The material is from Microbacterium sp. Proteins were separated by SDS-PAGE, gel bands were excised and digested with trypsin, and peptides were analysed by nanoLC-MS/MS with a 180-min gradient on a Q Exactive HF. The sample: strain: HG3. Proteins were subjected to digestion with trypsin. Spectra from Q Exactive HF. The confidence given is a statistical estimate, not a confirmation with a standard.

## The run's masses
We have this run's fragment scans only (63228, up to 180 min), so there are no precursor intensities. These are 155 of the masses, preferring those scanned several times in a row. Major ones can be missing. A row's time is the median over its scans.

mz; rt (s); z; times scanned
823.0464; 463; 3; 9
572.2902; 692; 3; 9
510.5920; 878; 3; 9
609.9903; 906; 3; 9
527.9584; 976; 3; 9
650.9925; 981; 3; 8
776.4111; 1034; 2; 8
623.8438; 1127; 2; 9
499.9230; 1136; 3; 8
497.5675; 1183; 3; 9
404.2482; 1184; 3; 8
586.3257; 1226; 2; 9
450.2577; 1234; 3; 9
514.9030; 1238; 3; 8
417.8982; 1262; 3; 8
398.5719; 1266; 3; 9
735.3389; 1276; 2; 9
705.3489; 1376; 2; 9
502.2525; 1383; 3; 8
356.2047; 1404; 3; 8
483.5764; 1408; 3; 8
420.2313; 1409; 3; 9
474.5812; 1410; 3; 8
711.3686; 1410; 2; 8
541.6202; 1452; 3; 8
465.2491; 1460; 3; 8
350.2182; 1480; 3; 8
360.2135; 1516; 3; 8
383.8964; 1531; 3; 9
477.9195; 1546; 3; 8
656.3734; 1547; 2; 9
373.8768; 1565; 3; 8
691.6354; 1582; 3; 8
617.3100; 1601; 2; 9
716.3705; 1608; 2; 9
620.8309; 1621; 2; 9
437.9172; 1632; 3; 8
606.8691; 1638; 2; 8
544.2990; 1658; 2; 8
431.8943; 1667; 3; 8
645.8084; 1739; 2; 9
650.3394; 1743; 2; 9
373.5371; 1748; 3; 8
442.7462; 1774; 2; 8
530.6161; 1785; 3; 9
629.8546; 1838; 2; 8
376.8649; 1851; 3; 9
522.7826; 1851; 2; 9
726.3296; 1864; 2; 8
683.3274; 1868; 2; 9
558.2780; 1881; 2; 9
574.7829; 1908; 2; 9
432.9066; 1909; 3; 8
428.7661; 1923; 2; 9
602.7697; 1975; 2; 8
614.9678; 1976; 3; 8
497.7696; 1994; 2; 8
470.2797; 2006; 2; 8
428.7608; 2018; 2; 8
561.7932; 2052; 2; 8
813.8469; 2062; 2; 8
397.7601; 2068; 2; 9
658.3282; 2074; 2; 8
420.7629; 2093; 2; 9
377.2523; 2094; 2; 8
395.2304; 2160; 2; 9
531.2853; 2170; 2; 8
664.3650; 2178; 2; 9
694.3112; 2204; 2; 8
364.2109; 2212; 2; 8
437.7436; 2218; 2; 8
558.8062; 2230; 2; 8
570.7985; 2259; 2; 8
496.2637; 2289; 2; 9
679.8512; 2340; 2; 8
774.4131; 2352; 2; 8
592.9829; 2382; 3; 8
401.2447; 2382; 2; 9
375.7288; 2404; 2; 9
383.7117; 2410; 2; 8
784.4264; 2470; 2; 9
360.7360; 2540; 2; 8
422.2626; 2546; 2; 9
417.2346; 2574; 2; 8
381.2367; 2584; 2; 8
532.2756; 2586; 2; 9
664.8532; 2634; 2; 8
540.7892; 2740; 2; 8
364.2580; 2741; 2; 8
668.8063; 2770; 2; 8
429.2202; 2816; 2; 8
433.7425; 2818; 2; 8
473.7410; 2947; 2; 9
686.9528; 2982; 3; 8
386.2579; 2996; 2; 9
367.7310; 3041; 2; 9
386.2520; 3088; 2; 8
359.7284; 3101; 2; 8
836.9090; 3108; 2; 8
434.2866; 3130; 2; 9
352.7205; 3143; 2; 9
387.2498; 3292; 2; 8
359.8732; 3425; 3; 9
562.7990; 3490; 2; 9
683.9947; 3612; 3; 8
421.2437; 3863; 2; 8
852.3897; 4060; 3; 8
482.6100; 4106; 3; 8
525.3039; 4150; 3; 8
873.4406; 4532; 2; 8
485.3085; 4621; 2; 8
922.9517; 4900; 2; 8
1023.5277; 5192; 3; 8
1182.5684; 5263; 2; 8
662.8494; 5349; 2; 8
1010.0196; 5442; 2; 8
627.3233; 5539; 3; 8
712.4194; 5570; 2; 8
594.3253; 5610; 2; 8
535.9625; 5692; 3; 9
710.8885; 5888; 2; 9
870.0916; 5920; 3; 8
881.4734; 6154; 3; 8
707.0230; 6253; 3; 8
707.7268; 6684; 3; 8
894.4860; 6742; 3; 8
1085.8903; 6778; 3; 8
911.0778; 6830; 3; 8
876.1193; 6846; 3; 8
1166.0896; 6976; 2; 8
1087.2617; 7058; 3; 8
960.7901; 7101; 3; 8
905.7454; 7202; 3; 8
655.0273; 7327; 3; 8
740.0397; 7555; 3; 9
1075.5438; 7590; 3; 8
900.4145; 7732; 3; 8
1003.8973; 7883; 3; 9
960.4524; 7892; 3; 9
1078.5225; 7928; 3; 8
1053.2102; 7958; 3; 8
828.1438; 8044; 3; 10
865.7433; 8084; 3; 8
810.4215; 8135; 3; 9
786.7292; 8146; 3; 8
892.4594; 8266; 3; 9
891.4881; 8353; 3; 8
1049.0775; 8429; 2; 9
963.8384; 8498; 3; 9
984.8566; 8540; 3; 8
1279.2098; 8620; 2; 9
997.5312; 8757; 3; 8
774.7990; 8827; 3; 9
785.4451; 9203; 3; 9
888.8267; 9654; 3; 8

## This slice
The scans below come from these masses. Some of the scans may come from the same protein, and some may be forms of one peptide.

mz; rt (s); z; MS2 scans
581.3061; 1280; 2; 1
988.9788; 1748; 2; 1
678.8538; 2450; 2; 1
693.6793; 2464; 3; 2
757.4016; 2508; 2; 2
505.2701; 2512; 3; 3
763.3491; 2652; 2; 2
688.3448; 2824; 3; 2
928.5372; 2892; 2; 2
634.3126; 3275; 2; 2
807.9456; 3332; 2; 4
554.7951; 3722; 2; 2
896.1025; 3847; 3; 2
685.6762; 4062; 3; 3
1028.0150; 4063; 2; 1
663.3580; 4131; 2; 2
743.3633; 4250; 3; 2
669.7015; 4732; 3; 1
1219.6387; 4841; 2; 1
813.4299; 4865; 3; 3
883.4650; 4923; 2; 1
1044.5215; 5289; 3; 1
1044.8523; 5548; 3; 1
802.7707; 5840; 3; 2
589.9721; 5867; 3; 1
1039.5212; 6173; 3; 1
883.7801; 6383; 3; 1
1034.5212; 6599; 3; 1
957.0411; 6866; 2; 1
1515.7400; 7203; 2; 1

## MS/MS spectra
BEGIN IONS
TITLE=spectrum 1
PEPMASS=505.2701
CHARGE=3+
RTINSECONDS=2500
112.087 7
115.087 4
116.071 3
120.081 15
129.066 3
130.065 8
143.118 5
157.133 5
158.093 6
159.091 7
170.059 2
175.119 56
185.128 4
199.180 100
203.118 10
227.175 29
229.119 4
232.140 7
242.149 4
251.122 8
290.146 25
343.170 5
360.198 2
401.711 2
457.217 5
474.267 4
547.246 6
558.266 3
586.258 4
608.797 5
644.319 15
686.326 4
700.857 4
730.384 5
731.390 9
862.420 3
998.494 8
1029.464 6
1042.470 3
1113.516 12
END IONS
Assigned peaks:
| m/z | ion |
|---|---|
| 199.180 | a2 |
| 175.119 | y1 |
| 227.175 | b2 |
| 290.146 | y2 |
| 644.319 | y11²⁺ |
| 112.087 | imm(R-NH3) |
| 158.093 | y1-NH3 |
| 547.246 | y4 |
| 1029.464 | y8-NH3 |
| 608.797 | y10²⁺ |
| 343.170 | y5-H2O²⁺ |
| 157.133 | internal-LA-CO |
| 686.326 | y5-NH3 |
| 185.128 | internal-LA |
| 242.149 | internal-LAG |
| 700.857 | y12²⁺ |
| 229.119 | internal-LD |
| 129.066 | internal-AG |
| 401.711 | y6²⁺ |
Potential peptides:
1. LLAGLDEVRQEDR (confident)

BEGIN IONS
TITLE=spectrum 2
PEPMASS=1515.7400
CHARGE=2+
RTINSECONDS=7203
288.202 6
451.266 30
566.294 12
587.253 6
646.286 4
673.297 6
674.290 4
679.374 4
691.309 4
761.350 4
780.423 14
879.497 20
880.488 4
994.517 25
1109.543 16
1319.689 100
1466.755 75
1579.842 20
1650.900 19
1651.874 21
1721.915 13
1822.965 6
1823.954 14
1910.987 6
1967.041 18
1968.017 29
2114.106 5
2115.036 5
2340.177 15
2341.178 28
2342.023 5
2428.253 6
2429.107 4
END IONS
Assigned peaks:
| m/z | ion |
|---|---|
| 1319.689 | y11 |
| 1466.755 | y12 |
| 451.266 | y3 |
| 2341.178 | y21 M+1 |
| 994.517 | y8 |
| 879.497 | y7 |
| 1579.842 | y13 |
| 1650.900 | y14 |
| 1967.041 | y18 |
| 1109.543 | y9 |
| 2340.177 | y21 |
| 780.423 | y6 |
| 1721.915 | y15 |
| 566.294 | y4 |
| 673.297 | b7-H2O |
| 1822.965 | y16 |
| 288.202 | y2 |
| 587.253 | b6-NH3 |
| 2114.106 | y19 |
| 691.309 | b7 |
| 674.290 | b7-NH3 |
| 679.374 | y5 |
Potential peptides:
1. ATIGNM(+15.99)SPEFGSTAAIFPIDDVTLDYLR (confident)

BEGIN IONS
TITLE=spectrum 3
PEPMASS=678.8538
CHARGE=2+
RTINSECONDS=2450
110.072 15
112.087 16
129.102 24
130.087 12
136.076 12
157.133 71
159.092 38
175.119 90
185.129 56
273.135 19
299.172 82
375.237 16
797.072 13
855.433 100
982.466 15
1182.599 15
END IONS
Assigned peaks:
| m/z | ion |
|---|---|
| 855.433 | y7-NH3 |
| 175.119 | y1 |
| 299.172 | b3 |
| 157.133 | a2 |
| 185.129 | b2 |
| 159.092 | imm(W) |
| 375.237 | y3 |
| 112.087 | imm(R-NH3) |
| 982.466 | b8 |
| 1182.599 | b10 |
Potential peptides:
1. ALNWPDRELSR (probable)

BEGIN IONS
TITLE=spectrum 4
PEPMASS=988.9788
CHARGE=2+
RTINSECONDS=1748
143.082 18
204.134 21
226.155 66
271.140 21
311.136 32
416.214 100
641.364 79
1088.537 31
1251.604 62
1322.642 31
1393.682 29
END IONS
Assigned peaks:
| m/z | ion |
|---|---|
| 416.214 | y4 |
| 641.364 | y6 |
| 226.155 | internal-PK |
| 1251.604 | y12 |
| 311.136 | b4-NH3 |
| 1322.642 | y13 |
| 1088.537 | y11 |
| 1393.682 | y14 |
| 204.134 | y2 |
| 271.140 | b3 |
| 143.082 | b2 |
Potential peptides:
1. AAQGAANAAYGGDAFPKPDGK (probable)

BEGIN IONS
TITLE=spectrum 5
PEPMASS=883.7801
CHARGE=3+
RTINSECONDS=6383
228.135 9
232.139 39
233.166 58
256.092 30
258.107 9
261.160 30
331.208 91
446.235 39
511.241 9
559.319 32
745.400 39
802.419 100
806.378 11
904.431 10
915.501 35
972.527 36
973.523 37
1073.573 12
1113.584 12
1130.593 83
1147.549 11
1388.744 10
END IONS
Assigned peaks:
| m/z | ion |
|---|---|
| 802.419 | y7 |
| 331.208 | y3 |
| 1130.593 | y11 |
| 233.166 | a2 |
| 232.139 | y2 |
| 745.400 | y6 |
| 446.235 | y4 |
| 973.523 | y9 M+1 |
| 972.527 | y9 |
| 915.501 | y8 |
| 559.319 | y5 |
| 261.160 | b2 |
| 1073.573 | y10 |
| 1147.549 | b12 |
| 904.431 | b9 |
| 258.107 | internal-GEA |
| 228.135 | internal-GLG |
Potential peptides:
1. FLGEAGTEVSGVDGTVGTGLGWIDVGR (confident)

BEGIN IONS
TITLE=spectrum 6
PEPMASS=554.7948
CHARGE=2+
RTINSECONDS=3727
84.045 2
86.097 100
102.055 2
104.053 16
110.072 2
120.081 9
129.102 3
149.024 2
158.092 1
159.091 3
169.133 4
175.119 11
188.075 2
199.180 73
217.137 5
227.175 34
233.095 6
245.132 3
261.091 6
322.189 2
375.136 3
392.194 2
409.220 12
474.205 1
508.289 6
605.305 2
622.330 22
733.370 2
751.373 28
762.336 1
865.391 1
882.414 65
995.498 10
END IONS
Assigned peaks:
| m/z | ion |
|---|---|
| 86.097 | imm(L/I) |
| 199.180 | a2 |
| 882.414 | y7 |
| 227.175 | b2 |
| 751.373 | y6 |
| 622.330 | y5 |
| 104.053 | imm(M) |
| 409.220 | y3 |
| 175.119 | y1 |
| 995.498 | y8 |
| 120.081 | imm(F) |
| 261.091 | internal-ME |
| 233.095 | internal-ME-CO |
| 508.289 | y4 |
| 217.137 | internal-LM-CO |
| 375.136 | internal-MEN |
| 245.132 | internal-LM |
| 392.194 | y3-NH3 |
| 733.370 | y6-H2O |
| 84.045 | imm(E-H2O) |
| 102.055 | imm(E) |
| 605.305 | y5-NH3 |
| 322.189 | y2 |
| 158.092 | y1-NH3 |
| 865.391 | y7-NH3 |
| 474.205 | internal-MENV |
Potential peptides:
1. LLMENVSFR (confident)

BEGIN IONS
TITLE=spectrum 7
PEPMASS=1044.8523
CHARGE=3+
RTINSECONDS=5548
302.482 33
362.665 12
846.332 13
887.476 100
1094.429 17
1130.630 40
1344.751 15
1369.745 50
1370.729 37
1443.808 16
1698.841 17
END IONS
Assigned peaks:
| m/z | ion |
|---|---|
| 887.476 | y8 |
| 1369.745 | y13 |
| 1094.429 | b9 |
| 1698.841 | y17 |
| 846.332 | b7 |
Potential peptides:
1. RC(+57.02)DEEGVTM(+15.99)ILLSGANPSGQLPMGSLVQR as its M+1 isotope (possible)

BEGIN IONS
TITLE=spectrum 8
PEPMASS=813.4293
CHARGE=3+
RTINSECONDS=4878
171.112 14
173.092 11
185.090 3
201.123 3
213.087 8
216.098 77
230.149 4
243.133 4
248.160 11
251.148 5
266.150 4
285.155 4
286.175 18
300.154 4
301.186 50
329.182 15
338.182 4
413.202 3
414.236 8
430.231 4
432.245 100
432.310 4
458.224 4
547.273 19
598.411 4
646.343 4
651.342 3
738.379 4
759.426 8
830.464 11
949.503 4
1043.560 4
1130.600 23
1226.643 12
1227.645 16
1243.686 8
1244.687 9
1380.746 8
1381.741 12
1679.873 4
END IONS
Assigned peaks:
| m/z | ion |
|---|---|
| 432.245 | y4 |
| 216.098 | b3 |
| 301.186 | a4 |
| 1130.600 | y11 |
| 547.273 | y5 |
| 1227.645 | y12-NH3 M+1 |
| 329.182 | b4 |
| 171.112 | internal-GI |
| 1226.643 | y12-NH3 |
| 1381.741 | y13 M+1 |
| 248.160 | y2 |
| 830.464 | y8 |
| 1244.687 | y12 M+1 |
| 213.087 | internal-DP |
| 1380.746 | y13 |
| 759.426 | y7 |
| 414.236 | y4-H2O |
| 1243.686 | y12 |
| 251.148 | internal-IH |
| 285.155 | internal-NVA |
| 1679.873 | b17 |
| 646.343 | y6 |
| 458.224 | b5 |
| 338.182 | internal-SIH |
| 430.231 | a5 |
| 243.133 | internal-IE |
| 230.149 | y2-H2O |
| 1043.560 | y10 |
| 300.154 | internal-GIE |
| 185.090 | internal-PS |
| 201.123 | internal-TV |
Potential peptides:
1. TGGIETVEASIHISNVALVDPSTK (confident)

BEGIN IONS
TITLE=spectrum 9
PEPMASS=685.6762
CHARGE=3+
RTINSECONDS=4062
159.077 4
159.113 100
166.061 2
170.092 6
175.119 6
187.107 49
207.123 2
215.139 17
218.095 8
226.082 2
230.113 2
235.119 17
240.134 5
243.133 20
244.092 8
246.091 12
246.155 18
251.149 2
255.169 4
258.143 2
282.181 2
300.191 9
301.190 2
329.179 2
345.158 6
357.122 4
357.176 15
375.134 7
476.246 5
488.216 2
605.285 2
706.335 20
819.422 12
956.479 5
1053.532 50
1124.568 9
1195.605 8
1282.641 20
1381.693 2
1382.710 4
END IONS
Assigned peaks:
| m/z | ion |
|---|---|
| 159.113 | a2 |
| 1053.532 | y9 |
| 187.107 | b2 |
| 243.133 | internal-LE |
| 1282.641 | y12 |
| 706.335 | y6 |
| 246.155 | y2 |
| 215.139 | internal-IT |
| 235.119 | internal-PH |
| 357.176 | internal-LEN |
| 819.422 | y7 |
| 246.091 | internal-NM |
| 300.191 | b3 |
| 1124.568 | y10 |
| 244.092 | internal-EN |
| 218.095 | internal-NM-CO |
| 1195.605 | y11 |
| 375.134 | internal-ENM |
| 175.119 | y1 |
| 345.158 | y6-NH3²⁺ |
| 956.479 | y8 |
| 240.134 | internal-AAP |
| 476.246 | y4 |
| 357.122 | internal-ENM-H2O |
| 159.077 | internal-SA |
| 226.082 | internal-EN-H2O |
| 488.216 | internal-LENM |
| 258.143 | internal-VSA |
| 207.123 | internal-PH-CO |
| 329.179 | internal-VSAA |
| 282.181 | b3-H2O |
| 605.285 | y5 |
| 230.113 | y4-NH3²⁺ |
| 1381.693 | y13 |
| 251.149 | internal-HI |
Potential peptides:
1. SVLENMVSAAPHITETEAR (confident)

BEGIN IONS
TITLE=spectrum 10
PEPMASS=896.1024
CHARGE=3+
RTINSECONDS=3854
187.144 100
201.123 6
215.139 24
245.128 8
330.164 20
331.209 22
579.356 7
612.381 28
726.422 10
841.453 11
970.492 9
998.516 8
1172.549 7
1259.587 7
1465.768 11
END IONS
Assigned peaks:
| m/z | ion |
|---|---|
| 187.144 | a2 |
| 612.381 | y6 |
| 215.139 | b2 |
| 331.209 | y3 |
| 330.164 | b3 |
| 841.453 | y8 |
| 726.422 | y7 |
| 970.492 | y9 |
| 998.516 | b10 |
| 245.128 | internal-PF |
| 1259.587 | y12 |
| 1172.549 | y11 |
Potential peptides:
1. TLDAGSDKPLPFANSDSEDNPALGVR (probable)

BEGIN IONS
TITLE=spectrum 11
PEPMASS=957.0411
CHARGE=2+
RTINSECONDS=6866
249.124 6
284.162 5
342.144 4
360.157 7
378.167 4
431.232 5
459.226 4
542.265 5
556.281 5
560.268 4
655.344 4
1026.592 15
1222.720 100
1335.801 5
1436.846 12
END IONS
Assigned peaks:
| m/z | ion |
|---|---|
| 1222.720 | y12 |
| 1026.592 | y10 |
| 1436.846 | y14 |
| 360.157 | b3-H2O |
| 249.124 | a2 |
| 1335.801 | y13 |
| 459.226 | b4-H2O |
| 378.167 | b3 |
| 560.268 | b5-H2O |
Potential peptides:
1. EFTVTLPVPAAEVVTALR (probable)

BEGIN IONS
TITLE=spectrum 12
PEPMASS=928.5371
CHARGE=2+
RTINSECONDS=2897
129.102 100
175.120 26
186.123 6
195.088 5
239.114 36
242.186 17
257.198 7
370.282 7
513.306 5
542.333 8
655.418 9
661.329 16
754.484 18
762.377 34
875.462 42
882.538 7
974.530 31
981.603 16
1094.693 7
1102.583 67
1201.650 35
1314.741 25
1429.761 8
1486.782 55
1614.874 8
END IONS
Assigned peaks:
| m/z | ion |
|---|---|
| 1102.583 | y10 |
| 1486.782 | y14 |
| 875.462 | y8 |
| 1201.650 | y11 |
| 762.377 | y7 |
| 974.530 | y9 |
| 175.120 | y1 |
| 1314.741 | y12 |
| 754.484 | b7 |
| 242.186 | b2 |
| 981.603 | b9 |
| 661.329 | y6 |
| 655.418 | b6 |
| 1614.874 | y15 |
| 542.333 | b5 |
| 1429.761 | y13 |
| 370.282 | b3 |
| 257.198 | internal-KK |
| 1094.693 | b10 |
| 882.538 | b8 |
| 186.123 | internal-KG |
Potential peptides:
1. IKKGDLVQVITGATQER (confident)

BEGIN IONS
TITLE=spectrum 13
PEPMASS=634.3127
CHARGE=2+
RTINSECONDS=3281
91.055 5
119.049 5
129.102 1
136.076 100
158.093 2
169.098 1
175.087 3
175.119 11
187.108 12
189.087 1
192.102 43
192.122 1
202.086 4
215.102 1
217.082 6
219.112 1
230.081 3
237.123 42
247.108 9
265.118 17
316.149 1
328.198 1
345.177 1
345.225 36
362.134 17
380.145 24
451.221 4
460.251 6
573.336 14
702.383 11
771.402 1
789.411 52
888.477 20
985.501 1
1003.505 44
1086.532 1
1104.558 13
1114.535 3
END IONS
Assigned peaks:
| m/z | ion |
|---|---|
| 136.076 | imm(Y) |
| 789.411 | y7 |
| 1003.505 | y9 |
| 237.123 | a2 |
| 345.225 | y3 |
| 380.145 | b3 |
| 888.477 | y8 |
| 265.118 | b2 |
| 362.134 | b3-H2O |
| 573.336 | y5 |
| 1104.558 | y10 |
| 187.108 | internal-VS |
| 175.119 | y1 |
| 702.383 | y6 |
| 247.108 | b2-H2O |
| 460.251 | y4 |
| 217.082 | internal-TD |
| 158.093 | y1-NH3 |
| 985.501 | y9-H2O |
| 215.102 | internal-DV |
| 328.198 | y3-NH3 |
| 771.402 | y7-H2O |
| 189.087 | internal-TD-CO |
| 169.098 | internal-VS-H2O |
| 316.149 | internal-TDV |
Potential peptides:
1. YTDVSELDGLR (confident)

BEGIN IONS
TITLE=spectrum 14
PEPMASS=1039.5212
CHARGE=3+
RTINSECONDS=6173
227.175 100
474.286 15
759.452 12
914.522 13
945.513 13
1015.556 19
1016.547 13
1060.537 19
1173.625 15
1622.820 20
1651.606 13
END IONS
Assigned peaks:
| m/z | ion |
|---|---|
| 227.175 | b2 |
| 1622.820 | y14 |
| 1060.537 | y9 |
| 1173.625 | y10 |
| 474.286 | y3 |
| 945.513 | y8 |
| 759.452 | y6 |
Potential peptides:
1. ILFSDAQTM(+15.99)ILDEPTNHLDADSVVWLR as its M+1 isotope (possible)
2. ILFSDAETM(+15.99)ILDEPTNHLDADSVVWLR (unlikely)

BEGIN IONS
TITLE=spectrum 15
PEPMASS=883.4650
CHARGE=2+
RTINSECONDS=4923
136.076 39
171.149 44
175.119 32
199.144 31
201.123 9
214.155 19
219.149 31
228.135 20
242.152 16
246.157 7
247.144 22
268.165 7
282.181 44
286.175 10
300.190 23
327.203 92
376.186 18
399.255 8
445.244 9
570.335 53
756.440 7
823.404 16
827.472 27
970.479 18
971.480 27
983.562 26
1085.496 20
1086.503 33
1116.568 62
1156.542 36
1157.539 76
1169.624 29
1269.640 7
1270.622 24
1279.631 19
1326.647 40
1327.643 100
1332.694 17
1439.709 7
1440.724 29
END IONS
Assigned peaks:
| m/z | ion |
|---|---|
| 327.203 | b3 |
| 171.149 | a2 |
| 1326.647 | y13 |
| 136.076 | imm(Y) |
| 1156.542 | y11 |
| 175.119 | y1 |
| 199.144 | b2 |
| 1085.496 | y10 |
| 970.479 | y9 |
| 242.152 | internal-GIA |
| 823.404 | y8 |
| 1439.709 | y14 |
| 246.157 | y2 |
| 1269.640 | y12 |
Potential peptides:
1. VVQIGIADFANSAAYAR (confident)

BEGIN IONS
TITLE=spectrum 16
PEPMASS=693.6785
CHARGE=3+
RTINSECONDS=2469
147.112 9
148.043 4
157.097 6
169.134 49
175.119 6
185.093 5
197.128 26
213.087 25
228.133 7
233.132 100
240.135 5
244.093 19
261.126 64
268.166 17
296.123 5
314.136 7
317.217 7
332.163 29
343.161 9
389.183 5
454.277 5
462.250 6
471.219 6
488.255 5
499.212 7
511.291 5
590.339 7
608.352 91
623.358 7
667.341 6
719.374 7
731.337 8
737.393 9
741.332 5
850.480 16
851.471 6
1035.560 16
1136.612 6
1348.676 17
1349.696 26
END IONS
Assigned peaks:
| m/z | ion |
|---|---|
| 233.132 | a2 |
| 608.352 | y6 |
| 261.126 | b2 |
| 332.163 | b3 |
| 197.128 | b2-CH4SO |
| 213.087 | internal-PD |
| 244.093 | internal-DQ |
| 1348.676 | y13 |
| 268.166 | b3-CH4SO |
| 1035.560 | y10 |
| 850.480 | y8 |
| 737.393 | y7 |
| 147.112 | y1 |
| 343.161 | internal-VDQ |
| 731.337 | b7 |
| 719.374 | y7-H2O |
| 314.136 | internal-PDT |
| 499.212 | internal-PDTGQ |
| 317.217 | y3 |
| 228.133 | internal-AGV |
| 157.097 | internal-GV |
| 667.341 | b7-CH4SO |
| 1136.612 | y11 |
| 488.255 | b5 |
| 454.277 | y4 |
| 389.183 | b4 |
| 511.291 | y5 |
| 185.093 | internal-PD-CO |
| 296.123 | internal-PDT-H2O |
Potential peptides:
1. M(+15.99)LAGVDQPDTGQLEPGHGLK (confident)

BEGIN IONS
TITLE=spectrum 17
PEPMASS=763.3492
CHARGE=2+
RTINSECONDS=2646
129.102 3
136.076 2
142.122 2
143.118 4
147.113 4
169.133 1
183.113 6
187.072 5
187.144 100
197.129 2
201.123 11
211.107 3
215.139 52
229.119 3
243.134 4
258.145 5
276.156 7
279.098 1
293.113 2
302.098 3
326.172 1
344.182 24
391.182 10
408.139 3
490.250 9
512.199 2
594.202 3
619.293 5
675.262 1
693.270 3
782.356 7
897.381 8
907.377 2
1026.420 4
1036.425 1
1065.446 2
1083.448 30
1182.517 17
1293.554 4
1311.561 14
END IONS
Assigned peaks:
| m/z | ion |
|---|---|
| 187.144 | a2 |
| 215.139 | b2 |
| 1083.448 | y9 |
| 344.182 | b3 |
| 1182.517 | y10 |
| 1311.561 | y11 |
| 201.123 | internal-EV-CO |
| 391.182 | y3 |
| 490.250 | y4 |
| 897.381 | y7 |
| 782.356 | y6 |
| 276.156 | y2 |
| 258.145 | y2-H2O |
| 187.072 | internal-GE |
| 619.293 | y5 |
| 1293.554 | y11-H2O |
| 1026.420 | y8 |
| 243.134 | internal-LE |
| 147.113 | y1 |
| 302.098 | internal-GED |
| 408.139 | internal-EDY |
| 129.102 | y1-H2O |
| 229.119 | internal-EV |
| 211.107 | internal-EV-H2O |
| 293.113 | internal-YE |
| 197.129 | b2-H2O |
| 136.076 | imm(Y) |
| 1065.446 | y9-H2O |
| 326.172 | b3-H2O |
| 279.098 | internal-DY |
Potential peptides:
1. TLEVGEDYEVDEK (confident)

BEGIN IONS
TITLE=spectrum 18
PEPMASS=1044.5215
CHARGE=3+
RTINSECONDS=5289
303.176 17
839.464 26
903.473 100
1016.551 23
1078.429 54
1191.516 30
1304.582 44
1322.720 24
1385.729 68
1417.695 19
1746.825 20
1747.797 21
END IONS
Assigned peaks:
| m/z | ion |
|---|---|
| 903.473 | y8 |
| 1385.729 | y13 |
| 1078.429 | b9 |
| 1304.582 | b11 |
| 1191.516 | b10 |
| 1016.551 | y9 |
| 1746.825 | b16 |
| 1417.695 | b12 |
| 303.176 | y2 |
Potential peptides:
1. RC(+57.02)DEEGVTMILLSGANPSGQLPM(+15.99)GSLVQR (probable)

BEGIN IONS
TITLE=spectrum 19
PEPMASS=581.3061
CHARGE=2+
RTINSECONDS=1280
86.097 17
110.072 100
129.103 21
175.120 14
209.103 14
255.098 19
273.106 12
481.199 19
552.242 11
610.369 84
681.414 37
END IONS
Assigned peaks:
| m/z | ion |
|---|---|
| 110.072 | imm(H) |
| 610.369 | y6 |
| 681.414 | y7 |
| 255.098 | b2-H2O |
| 481.199 | b4 |
| 86.097 | imm(L/I) |
| 209.103 | internal-AH |
| 175.120 | y1 |
| 273.106 | b2 |
| 552.242 | b5 |
Potential peptides:
1. (+42.01)-TEAHAPAGPIR (probable)

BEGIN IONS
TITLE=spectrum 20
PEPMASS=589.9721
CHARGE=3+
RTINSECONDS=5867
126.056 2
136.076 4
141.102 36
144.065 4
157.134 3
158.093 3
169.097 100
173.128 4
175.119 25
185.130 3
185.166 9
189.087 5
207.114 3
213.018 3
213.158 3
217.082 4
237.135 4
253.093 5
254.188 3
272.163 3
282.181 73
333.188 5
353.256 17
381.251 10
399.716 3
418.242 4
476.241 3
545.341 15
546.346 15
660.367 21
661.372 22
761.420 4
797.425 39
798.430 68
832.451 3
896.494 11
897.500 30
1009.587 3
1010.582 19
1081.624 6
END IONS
Assigned peaks: nothing assigned
Potential peptides: no peptide assigned

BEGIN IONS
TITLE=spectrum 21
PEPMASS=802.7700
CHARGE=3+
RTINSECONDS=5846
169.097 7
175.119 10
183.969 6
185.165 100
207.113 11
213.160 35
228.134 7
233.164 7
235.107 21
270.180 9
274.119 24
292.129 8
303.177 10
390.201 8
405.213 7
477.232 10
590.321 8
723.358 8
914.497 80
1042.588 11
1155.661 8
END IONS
Assigned peaks:
| m/z | ion |
|---|---|
| 185.165 | a2 |
| 914.497 | y10 |
| 213.160 | b2 |
| 274.119 | internal-GSF-H2O |
| 235.107 | internal-SF |
| 207.113 | internal-SF-CO |
| 1042.588 | y11 |
| 477.232 | y5 |
| 270.180 | b3 |
| 390.201 | y4 |
| 1155.661 | y12 |
| 590.321 | y6 |
| 292.129 | internal-GSF |
| 169.097 | internal-PA |
| 405.213 | internal-LGSF |
| 228.134 | internal-AGV |
Potential peptides:
1. VLGSFLFTGDDVLKPAGVLSGGEK (probable)

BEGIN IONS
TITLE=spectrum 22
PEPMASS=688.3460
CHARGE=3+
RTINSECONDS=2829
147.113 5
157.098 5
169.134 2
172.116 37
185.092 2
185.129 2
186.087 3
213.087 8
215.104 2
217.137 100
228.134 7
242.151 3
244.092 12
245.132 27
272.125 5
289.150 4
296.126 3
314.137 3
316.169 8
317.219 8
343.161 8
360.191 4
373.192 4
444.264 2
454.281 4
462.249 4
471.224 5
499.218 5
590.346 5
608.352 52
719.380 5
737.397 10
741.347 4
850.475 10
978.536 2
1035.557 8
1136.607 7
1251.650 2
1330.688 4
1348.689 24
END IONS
Relative to scan 16, this peptide measures about 16.00 Da lighter. Recurring here: scan 16's y3, y4, y6, y7, y8, y10, y11 and y13. Moved by the same mass: scan 16's b2 to 245.132, b3 to 316.169, b4 to 373.192.
Assigned peaks:
| m/z | ion |
|---|---|
| 217.137 | a2 |
| 608.352 | y6 |
| 245.132 | b2 |
| 1348.689 | y13 |
| 244.092 | internal-DQ |
| 737.397 | y7 |
| 850.475 | y8 |
| 343.161 | internal-VDQ |
| 316.169 | b3 |
| 317.219 | y3 |
| 213.087 | internal-PD |
| 1035.557 | y10 |
| 1136.607 | y11 |
| 228.134 | internal-AGV |
| 719.380 | y7-H2O |
| 147.113 | y1 |
| 499.218 | internal-PDTGQ |
| 272.125 | internal-GVD |
| 157.098 | internal-GV |
| 454.281 | y4 |
| 462.249 | internal-PGHGL |
| 373.192 | b4 |
| 1330.688 | y13-H2O |
| 314.137 | internal-PDT |
| 242.151 | internal-QL |
| 296.126 | internal-PDT-H2O |
| 186.087 | internal-GQ |
| 215.104 | internal-VD |
| 978.536 | y9 |
| 185.129 | internal-LA |
| 185.092 | internal-PD-CO |
Potential peptides:
1. MLAGVDQPDTGQLEPGHGLK (confident)

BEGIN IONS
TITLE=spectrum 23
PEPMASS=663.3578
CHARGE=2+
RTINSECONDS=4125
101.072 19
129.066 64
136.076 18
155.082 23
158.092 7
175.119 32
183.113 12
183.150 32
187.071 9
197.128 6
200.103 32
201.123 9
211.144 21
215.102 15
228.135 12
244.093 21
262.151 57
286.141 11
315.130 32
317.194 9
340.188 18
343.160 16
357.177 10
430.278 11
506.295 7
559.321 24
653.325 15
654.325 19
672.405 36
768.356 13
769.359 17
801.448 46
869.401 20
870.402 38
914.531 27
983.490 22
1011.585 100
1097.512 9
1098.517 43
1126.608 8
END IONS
Assigned peaks:
| m/z | ion |
|---|---|
| 1011.585 | y9 |
| 129.066 | b2 |
| 801.448 | y7 |
| 672.405 | y6 |
| 315.130 | b4 |
| 183.150 | internal-PL-CO |
| 200.103 | b3 |
| 175.119 | y1 |
| 914.531 | y8 |
| 559.321 | y5 |
| 244.093 | internal-GAD |
| 211.144 | internal-PL |
| 101.072 | a2 |
| 340.188 | internal-PLE |
| 430.278 | y4 |
| 317.194 | y3 |
| 187.071 | internal-AD |
| 1126.608 | y10 |
| 506.295 | y9²⁺ |
| 158.092 | y1-NH3 |
Potential peptides:
1. AGADPLEIELAAR (confident)
Probably mixed in: GAVDLTDLYDSR (2+), giving b3 228.135, y2 262.151, b4 343.160, y5 653.325, y6 768.356, y7 869.401, y9 1097.512

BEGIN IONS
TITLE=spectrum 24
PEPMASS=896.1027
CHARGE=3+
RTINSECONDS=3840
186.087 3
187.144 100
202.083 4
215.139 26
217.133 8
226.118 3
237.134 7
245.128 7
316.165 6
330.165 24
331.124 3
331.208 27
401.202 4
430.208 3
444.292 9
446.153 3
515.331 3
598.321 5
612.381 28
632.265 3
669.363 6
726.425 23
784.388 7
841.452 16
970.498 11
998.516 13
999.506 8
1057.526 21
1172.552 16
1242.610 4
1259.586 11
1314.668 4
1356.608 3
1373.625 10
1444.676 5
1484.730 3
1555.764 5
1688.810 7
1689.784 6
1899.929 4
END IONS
The same precursor as scan 10 and at about the same time. The peaks in common include scan 10's b10, y3, y6, y7, y8, y9, y11 and y12.
Assigned peaks:
| m/z | ion |
|---|---|
| 187.144 | a2 |
| 612.381 | y6 |
| 331.208 | y3 |
| 215.139 | b2 |
| 330.165 | b3 |
| 726.425 | y7 |
| 1057.526 | y10 |
| 841.452 | y8 |
| 1172.552 | y11 |
| 998.516 | b10 |
| 970.498 | y9 |
| 1259.586 | y12 |
| 1373.625 | y13 |
| 444.292 | y4 |
| 217.133 | internal-PF-CO |
| 245.128 | internal-PF |
| 316.165 | internal-PFA |
| 1444.676 | y14 |
| 401.202 | b4 |
| 202.083 | internal-NS |
| 515.331 | y5 |
| 331.124 | internal-DAGS |
| 186.087 | internal-AN |
| 1356.608 | y13-NH3 |
| 632.265 | internal-PFANSD |
| 446.153 | internal-SEDN |
| 430.208 | internal-PFAN |
Potential peptides:
1. TLDAGSDKPLPFANSDSEDNPALGVR (confident)

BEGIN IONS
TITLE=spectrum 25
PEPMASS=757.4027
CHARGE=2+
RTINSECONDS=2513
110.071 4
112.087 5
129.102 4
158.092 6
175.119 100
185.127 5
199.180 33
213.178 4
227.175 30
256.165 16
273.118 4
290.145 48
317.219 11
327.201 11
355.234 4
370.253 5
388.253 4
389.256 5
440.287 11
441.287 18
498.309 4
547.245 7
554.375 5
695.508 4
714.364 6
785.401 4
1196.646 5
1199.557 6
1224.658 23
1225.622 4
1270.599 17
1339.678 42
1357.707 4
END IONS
Same neutral mass as scan 1, at another charge and at about the same time. Recurring here: that scan's b2, y1, y2 and y4.
Assigned peaks:
| m/z | ion |
|---|---|
| 175.119 | y1 |
| 290.145 | y2 |
| 1339.678 | b12 |
| 199.180 | a2 |
| 227.175 | b2 |
| 1224.658 | b11 |
| 1270.599 | y11-NH3 |
| 547.245 | y4 |
| 158.092 | y1-NH3 |
| 1199.557 | y10-NH3 |
| 112.087 | imm(R-NH3) |
| 185.127 | internal-LA |
| 355.234 | b4 |
| 273.118 | y2-NH3 |
Potential peptides:
1. LLAGLDEVRQEDR (probable)

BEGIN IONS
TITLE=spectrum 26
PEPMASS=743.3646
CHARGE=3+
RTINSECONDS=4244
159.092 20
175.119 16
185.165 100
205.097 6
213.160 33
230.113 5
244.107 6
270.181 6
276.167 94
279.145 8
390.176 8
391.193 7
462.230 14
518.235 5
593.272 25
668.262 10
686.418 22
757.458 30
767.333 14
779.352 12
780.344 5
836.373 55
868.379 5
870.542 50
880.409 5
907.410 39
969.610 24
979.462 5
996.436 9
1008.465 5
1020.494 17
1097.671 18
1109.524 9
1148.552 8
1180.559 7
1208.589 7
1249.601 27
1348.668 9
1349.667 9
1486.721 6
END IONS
Assigned peaks:
| m/z | ion |
|---|---|
| 185.165 | a2 |
| 276.167 | y2 |
| 836.373 | y7 |
| 907.410 | y8 |
| 213.160 | b2 |
| 1249.601 | y11 |
| 593.272 | y5 |
| 159.092 | imm(W) |
| 1020.494 | y9 |
| 175.119 | y1 |
| 462.230 | y4 |
| 779.352 | y6 |
| 1349.667 | y12 M+1 |
| 1348.668 | y12 |
| 1148.552 | y10 |
| 390.176 | y6²⁺ |
| 1208.589 | b11 |
| 391.193 | y3 |
| 244.107 | internal-GW |
| 270.181 | b3 |
| 880.409 | b8 |
| 1008.465 | y18²⁺ |
| 230.113 | internal-TQ |
Potential peptides:
1. VLGSEQEHVTQLAGWMADTR (confident)
Probably mixed in: FGGQQVLAGEIIVR (2+), giving b2 205.097, b5 518.235, y6 686.418, y7 757.458, y8 870.542, y9 969.610, y10 1097.671

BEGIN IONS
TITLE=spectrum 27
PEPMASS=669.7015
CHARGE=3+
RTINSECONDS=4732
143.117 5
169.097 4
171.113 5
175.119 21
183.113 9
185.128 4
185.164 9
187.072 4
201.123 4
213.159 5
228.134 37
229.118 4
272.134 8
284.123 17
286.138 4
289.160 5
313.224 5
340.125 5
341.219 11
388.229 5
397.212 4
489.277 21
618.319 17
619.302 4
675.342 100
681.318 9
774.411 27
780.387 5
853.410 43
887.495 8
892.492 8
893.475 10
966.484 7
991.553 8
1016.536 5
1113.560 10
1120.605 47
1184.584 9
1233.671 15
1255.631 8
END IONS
Assigned peaks:
| m/z | ion |
|---|---|
| 675.342 | y6 |
| 1120.605 | b11 |
| 228.134 | b3 |
| 774.411 | y7 |
| 489.277 | y4 |
| 175.119 | y1 |
| 618.319 | y5 |
| 1233.671 | b12 |
| 341.219 | b4 |
| 185.164 | internal-IV-CO |
| 183.113 | internal-IS-H2O |
| 991.553 | b10 |
| 892.492 | b9 |
| 887.495 | y8 |
| 272.134 | y2-NH3 |
| 143.117 | internal-GL-CO |
| 313.224 | a4 |
| 289.160 | y2 |
| 340.125 | internal-SHD |
| 213.159 | internal-IV |
| 1016.536 | y9 |
| 171.113 | internal-GL |
| 388.229 | y3 |
| 201.123 | internal-IS |
| 187.072 | internal-GE |
| 229.118 | internal-VE |
| 286.138 | internal-VGE |
Potential peptides:
1. GGLIVISHDVELVGETVNR (confident)
Probably mixed in: AGVEPADIAAFIPHQANMR (3+), giving y5 619.302, y7 853.410, y9 1113.560, y11 1255.631

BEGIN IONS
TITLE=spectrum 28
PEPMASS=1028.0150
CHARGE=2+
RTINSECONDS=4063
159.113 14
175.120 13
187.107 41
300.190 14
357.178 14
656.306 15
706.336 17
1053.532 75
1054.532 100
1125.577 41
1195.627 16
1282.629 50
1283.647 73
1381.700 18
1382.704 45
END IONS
Same neutral mass as scan 9, in a different charge state and at about the same time. Shared peaks include scan 9's b2, b3, y1, y6, y9, y11, y12 and y13.
Assigned peaks:
| m/z | ion |
|---|---|
| 1053.532 | y9 |
| 1282.629 | y12 |
| 187.107 | b2 |
| 1381.700 | y13 |
| 706.336 | y6 |
| 1195.627 | y11 |
| 656.306 | b6-H2O |
| 159.113 | a2 |
| 357.178 | internal-LEN |
| 300.190 | b3 |
| 175.120 | y1 |
Potential peptides:
1. SVLENMVSAAPHITETEAR (probable)

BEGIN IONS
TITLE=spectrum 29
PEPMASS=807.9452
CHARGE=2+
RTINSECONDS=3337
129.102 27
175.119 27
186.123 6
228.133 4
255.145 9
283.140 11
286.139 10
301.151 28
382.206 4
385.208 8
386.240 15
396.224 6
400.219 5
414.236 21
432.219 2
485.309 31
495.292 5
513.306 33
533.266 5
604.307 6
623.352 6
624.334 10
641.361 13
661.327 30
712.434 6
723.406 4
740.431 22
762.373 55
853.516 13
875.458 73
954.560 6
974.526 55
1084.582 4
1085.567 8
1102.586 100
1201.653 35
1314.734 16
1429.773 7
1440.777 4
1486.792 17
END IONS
Relative to scan 12, this peptide measures about 241.18 Da lighter. Shared peaks include that scan's y7, y8, y9, y10, y11, y12, y13 and y14. Shifted by that mass: scan 12's b5 to 301.151 (b3 here), b6 to 414.236 (b4 here), b7 to 513.306 (b5 here), b8 to 641.361 (b6 here), b9 to 740.431 (b7 here).
Assigned peaks:
| m/z | ion |
|---|---|
| 1102.586 | y10 |
| 875.458 | y8 |
| 974.526 | y9 |
| 762.373 | y7 |
| 1201.653 | y11 |
| 513.306 | b5 |
| 485.309 | a5 |
| 661.327 | y6 |
| 301.151 | b3 |
| 175.119 | y1 |
| 740.431 | b7 |
| 414.236 | b4 |
| 1486.792 | y14 |
| 1314.734 | y12 |
| 386.240 | a4 |
| 641.361 | b6 |
| 853.516 | b8 |
| 283.140 | b3-H2O |
| 286.139 | internal-GDL |
| 624.334 | b6-NH3 |
| 1085.567 | y10-NH3 |
| 385.208 | internal-GDLV |
| 1429.773 | y13 |
| 623.352 | b6-H2O |
| 604.307 | y5 |
| 712.434 | a7 |
| 954.560 | b9 |
| 396.224 | b4-H2O |
| 186.123 | b2 |
| 533.266 | y4 |
| 495.292 | b5-H2O |
| 1084.582 | y10-H2O |
| 723.406 | b7-NH3 |
| 228.133 | internal-VQ |
| 1440.777 | b14 |
| 432.219 | y3 |
Potential peptides:
1. KGDLVQVITGATQER (confident)

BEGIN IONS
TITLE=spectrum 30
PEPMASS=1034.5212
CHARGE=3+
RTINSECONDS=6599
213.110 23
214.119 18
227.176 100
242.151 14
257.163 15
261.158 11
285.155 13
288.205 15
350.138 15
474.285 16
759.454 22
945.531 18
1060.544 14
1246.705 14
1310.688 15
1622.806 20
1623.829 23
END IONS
Assigned peaks:
| m/z | ion |
|---|---|
| 227.176 | b2 |
| 1623.829 | y14 |
| 759.454 | y6 |
| 945.531 | y8 |
| 474.285 | y3 |
| 288.205 | y2 |
| 1310.688 | y11 |
| 350.138 | internal-FSD |
| 1060.544 | y9 |
| 261.158 | internal-LF |
Potential peptides:
1. ILFSDAQTMILDEPTN(+0.98)HLDADSVVWLR as its M+1 isotope (possible)
2. ILFSDAQTMILDEPTNHLDADSVVWLR as its M+2 isotope (unlikely)
3. ILFSDAETMILDEPTNHLDADSVVWLR as its M+1 isotope (unlikely)

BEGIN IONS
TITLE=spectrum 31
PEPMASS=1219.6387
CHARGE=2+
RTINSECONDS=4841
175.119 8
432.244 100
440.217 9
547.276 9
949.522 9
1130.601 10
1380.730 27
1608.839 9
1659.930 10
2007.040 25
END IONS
The same neutral mass as scan 8, at another charge. The peaks in common include that scan's y4, y5, y11 and y13.
Assigned peaks:
| m/z | ion |
|---|---|
| 432.244 | y4 |
| 1380.730 | y13 |
| 2007.040 | b20 |
| 1130.601 | y11 |
| 1608.839 | b16 |
| 547.276 | y5 |
| 440.217 | b5-H2O |
Potential peptides:
1. TGGIETVEASIHISNVALVDPSTK (possible)

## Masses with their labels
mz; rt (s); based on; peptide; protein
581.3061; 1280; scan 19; (+42.01)-TEAHAPAGPIR; -
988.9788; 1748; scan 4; AAQGAANAAYGGDAFPKPDGK; -
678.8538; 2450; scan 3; ALNWPDRELSR; SGNH/GDSL hydrolase family protein (A0AAJ5VEG2)
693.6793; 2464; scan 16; M(+15.99)LAGVDQPDTGQLEPGHGLK; ABC-F family ATP-binding cassette domain-containing protein (A0AAJ6AQM1)
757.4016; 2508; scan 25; LLAGLDEVRQEDR; ABC-F family ATP-binding cassette domain-containing protein (A0AAJ6AQM1)
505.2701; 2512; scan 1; LLAGLDEVRQEDR; ABC-F family ATP-binding cassette domain-containing protein (A0AAJ6AQM1)
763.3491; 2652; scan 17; TLEVGEDYEVDEK; -
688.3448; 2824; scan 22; MLAGVDQPDTGQLEPGHGLK; ABC-F family ATP-binding cassette domain-containing protein (A0AAJ6AQM1)
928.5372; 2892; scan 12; IKKGDLVQVITGATQER; rplX
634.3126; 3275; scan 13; YTDVSELDGLR; -
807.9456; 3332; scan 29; KGDLVQVITGATQER; rplX
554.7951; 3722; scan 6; LLMENVSFR; ABC-F family ATP-binding cassette domain-containing protein (A0AAJ6AQM1)
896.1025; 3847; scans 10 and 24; TLDAGSDKPLPFANSDSEDNPALGVR; -
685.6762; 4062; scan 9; SVLENMVSAAPHITETEAR; ABC-F family ATP-binding cassette domain-containing protein (A0AAJ6AQM1)
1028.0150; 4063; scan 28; SVLENMVSAAPHITETEAR; ABC-F family ATP-binding cassette domain-containing protein (A0AAJ6AQM1)
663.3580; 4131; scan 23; AGADPLEIELAAR; GntR family transcriptional regulator (A0AAD3X1N3)
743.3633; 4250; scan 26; VLGSEQEHVTQLAGWMADTR; -
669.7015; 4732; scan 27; GGLIVISHDVELVGETVNR; ABC-F family ATP-binding cassette domain-containing protein (A0AAJ6AQM1)
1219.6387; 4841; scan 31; TGGIETVEASIHISNVALVDPSTK (uncertain); rplX, if the peptide is right
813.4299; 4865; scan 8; TGGIETVEASIHISNVALVDPSTK; rplX
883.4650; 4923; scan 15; VVQIGIADFANSAAYAR; -
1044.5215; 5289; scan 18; RC(+57.02)DEEGVTMILLSGANPSGQLPM(+15.99)GSLVQR; SGNH/GDSL hydrolase family protein (A0AAJ5VEG2)
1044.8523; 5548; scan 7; RC(+57.02)DEEGVTM(+15.99)ILLSGANPSGQLPMGSLVQR as its M+1 isotope (uncertain); SGNH/GDSL hydrolase family protein (A0AAJ5VEG2), if the peptide is right
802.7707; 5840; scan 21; VLGSFLFTGDDVLKPAGVLSGGEK; ABC-F family ATP-binding cassette domain-containing protein (A0AAJ6AQM1)
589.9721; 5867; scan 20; unknown; -
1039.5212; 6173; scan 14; ILFSDAQTM(+15.99)ILDEPTNHLDADSVVWLR as its M+1 isotope (uncertain); a variant or close relative of ABC-F family ATP-binding cassette domain-containing protein (A0AAJ6AQM1), if the peptide is right
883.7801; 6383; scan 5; FLGEAGTEVSGVDGTVGTGLGWIDVGR; a variant or close relative of Exodeoxyribonuclease III (A0AAD3ZYR8)
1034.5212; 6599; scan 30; ILFSDAQTMILDEPTN(+0.98)HLDADSVVWLR as its M+1 isotope (only a guess); a variant or close relative of ABC-F family ATP-binding cassette domain-containing protein (A0AAJ6AQM1), if the peptide is right
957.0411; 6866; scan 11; EFTVTLPVPAAEVVTALR; -
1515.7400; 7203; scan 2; ATIGNM(+15.99)SPEFGSTAAIFPIDDVTLDYLR; -

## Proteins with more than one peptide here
- Scans 1, 6, 9, 16, 21, 22, 25, 27 and 28: 6 peptides of ABC-F family ATP-binding cassette domain-containing protein (PWF71_07410, A0AAJ6AQM1, Microbacterium maritypicum). These scans cover residues 15-23, 206-224, 297-309, 370-389, 405-423 and 425-448 of its 532 residues. Scans 14 and 30 may belong here too.
- Scans 3 and 18: 2 peptides of SGNH/GDSL hydrolase family protein (PWF71_08345, A0AAJ5VEG2, Microbacterium maritypicum). These scans cover residues 105-133 and 155-165 of its 251 residues. Scan 7 may belong here too.
- Scans 8, 12 and 29: 3 peptides of 50S ribosomal protein L24 (rplX, A0ACD4B493, Microbacterium maritypicum). These scans cover residues 4-20 and 63-86 of its 119 residues. Scan 31 may belong here too.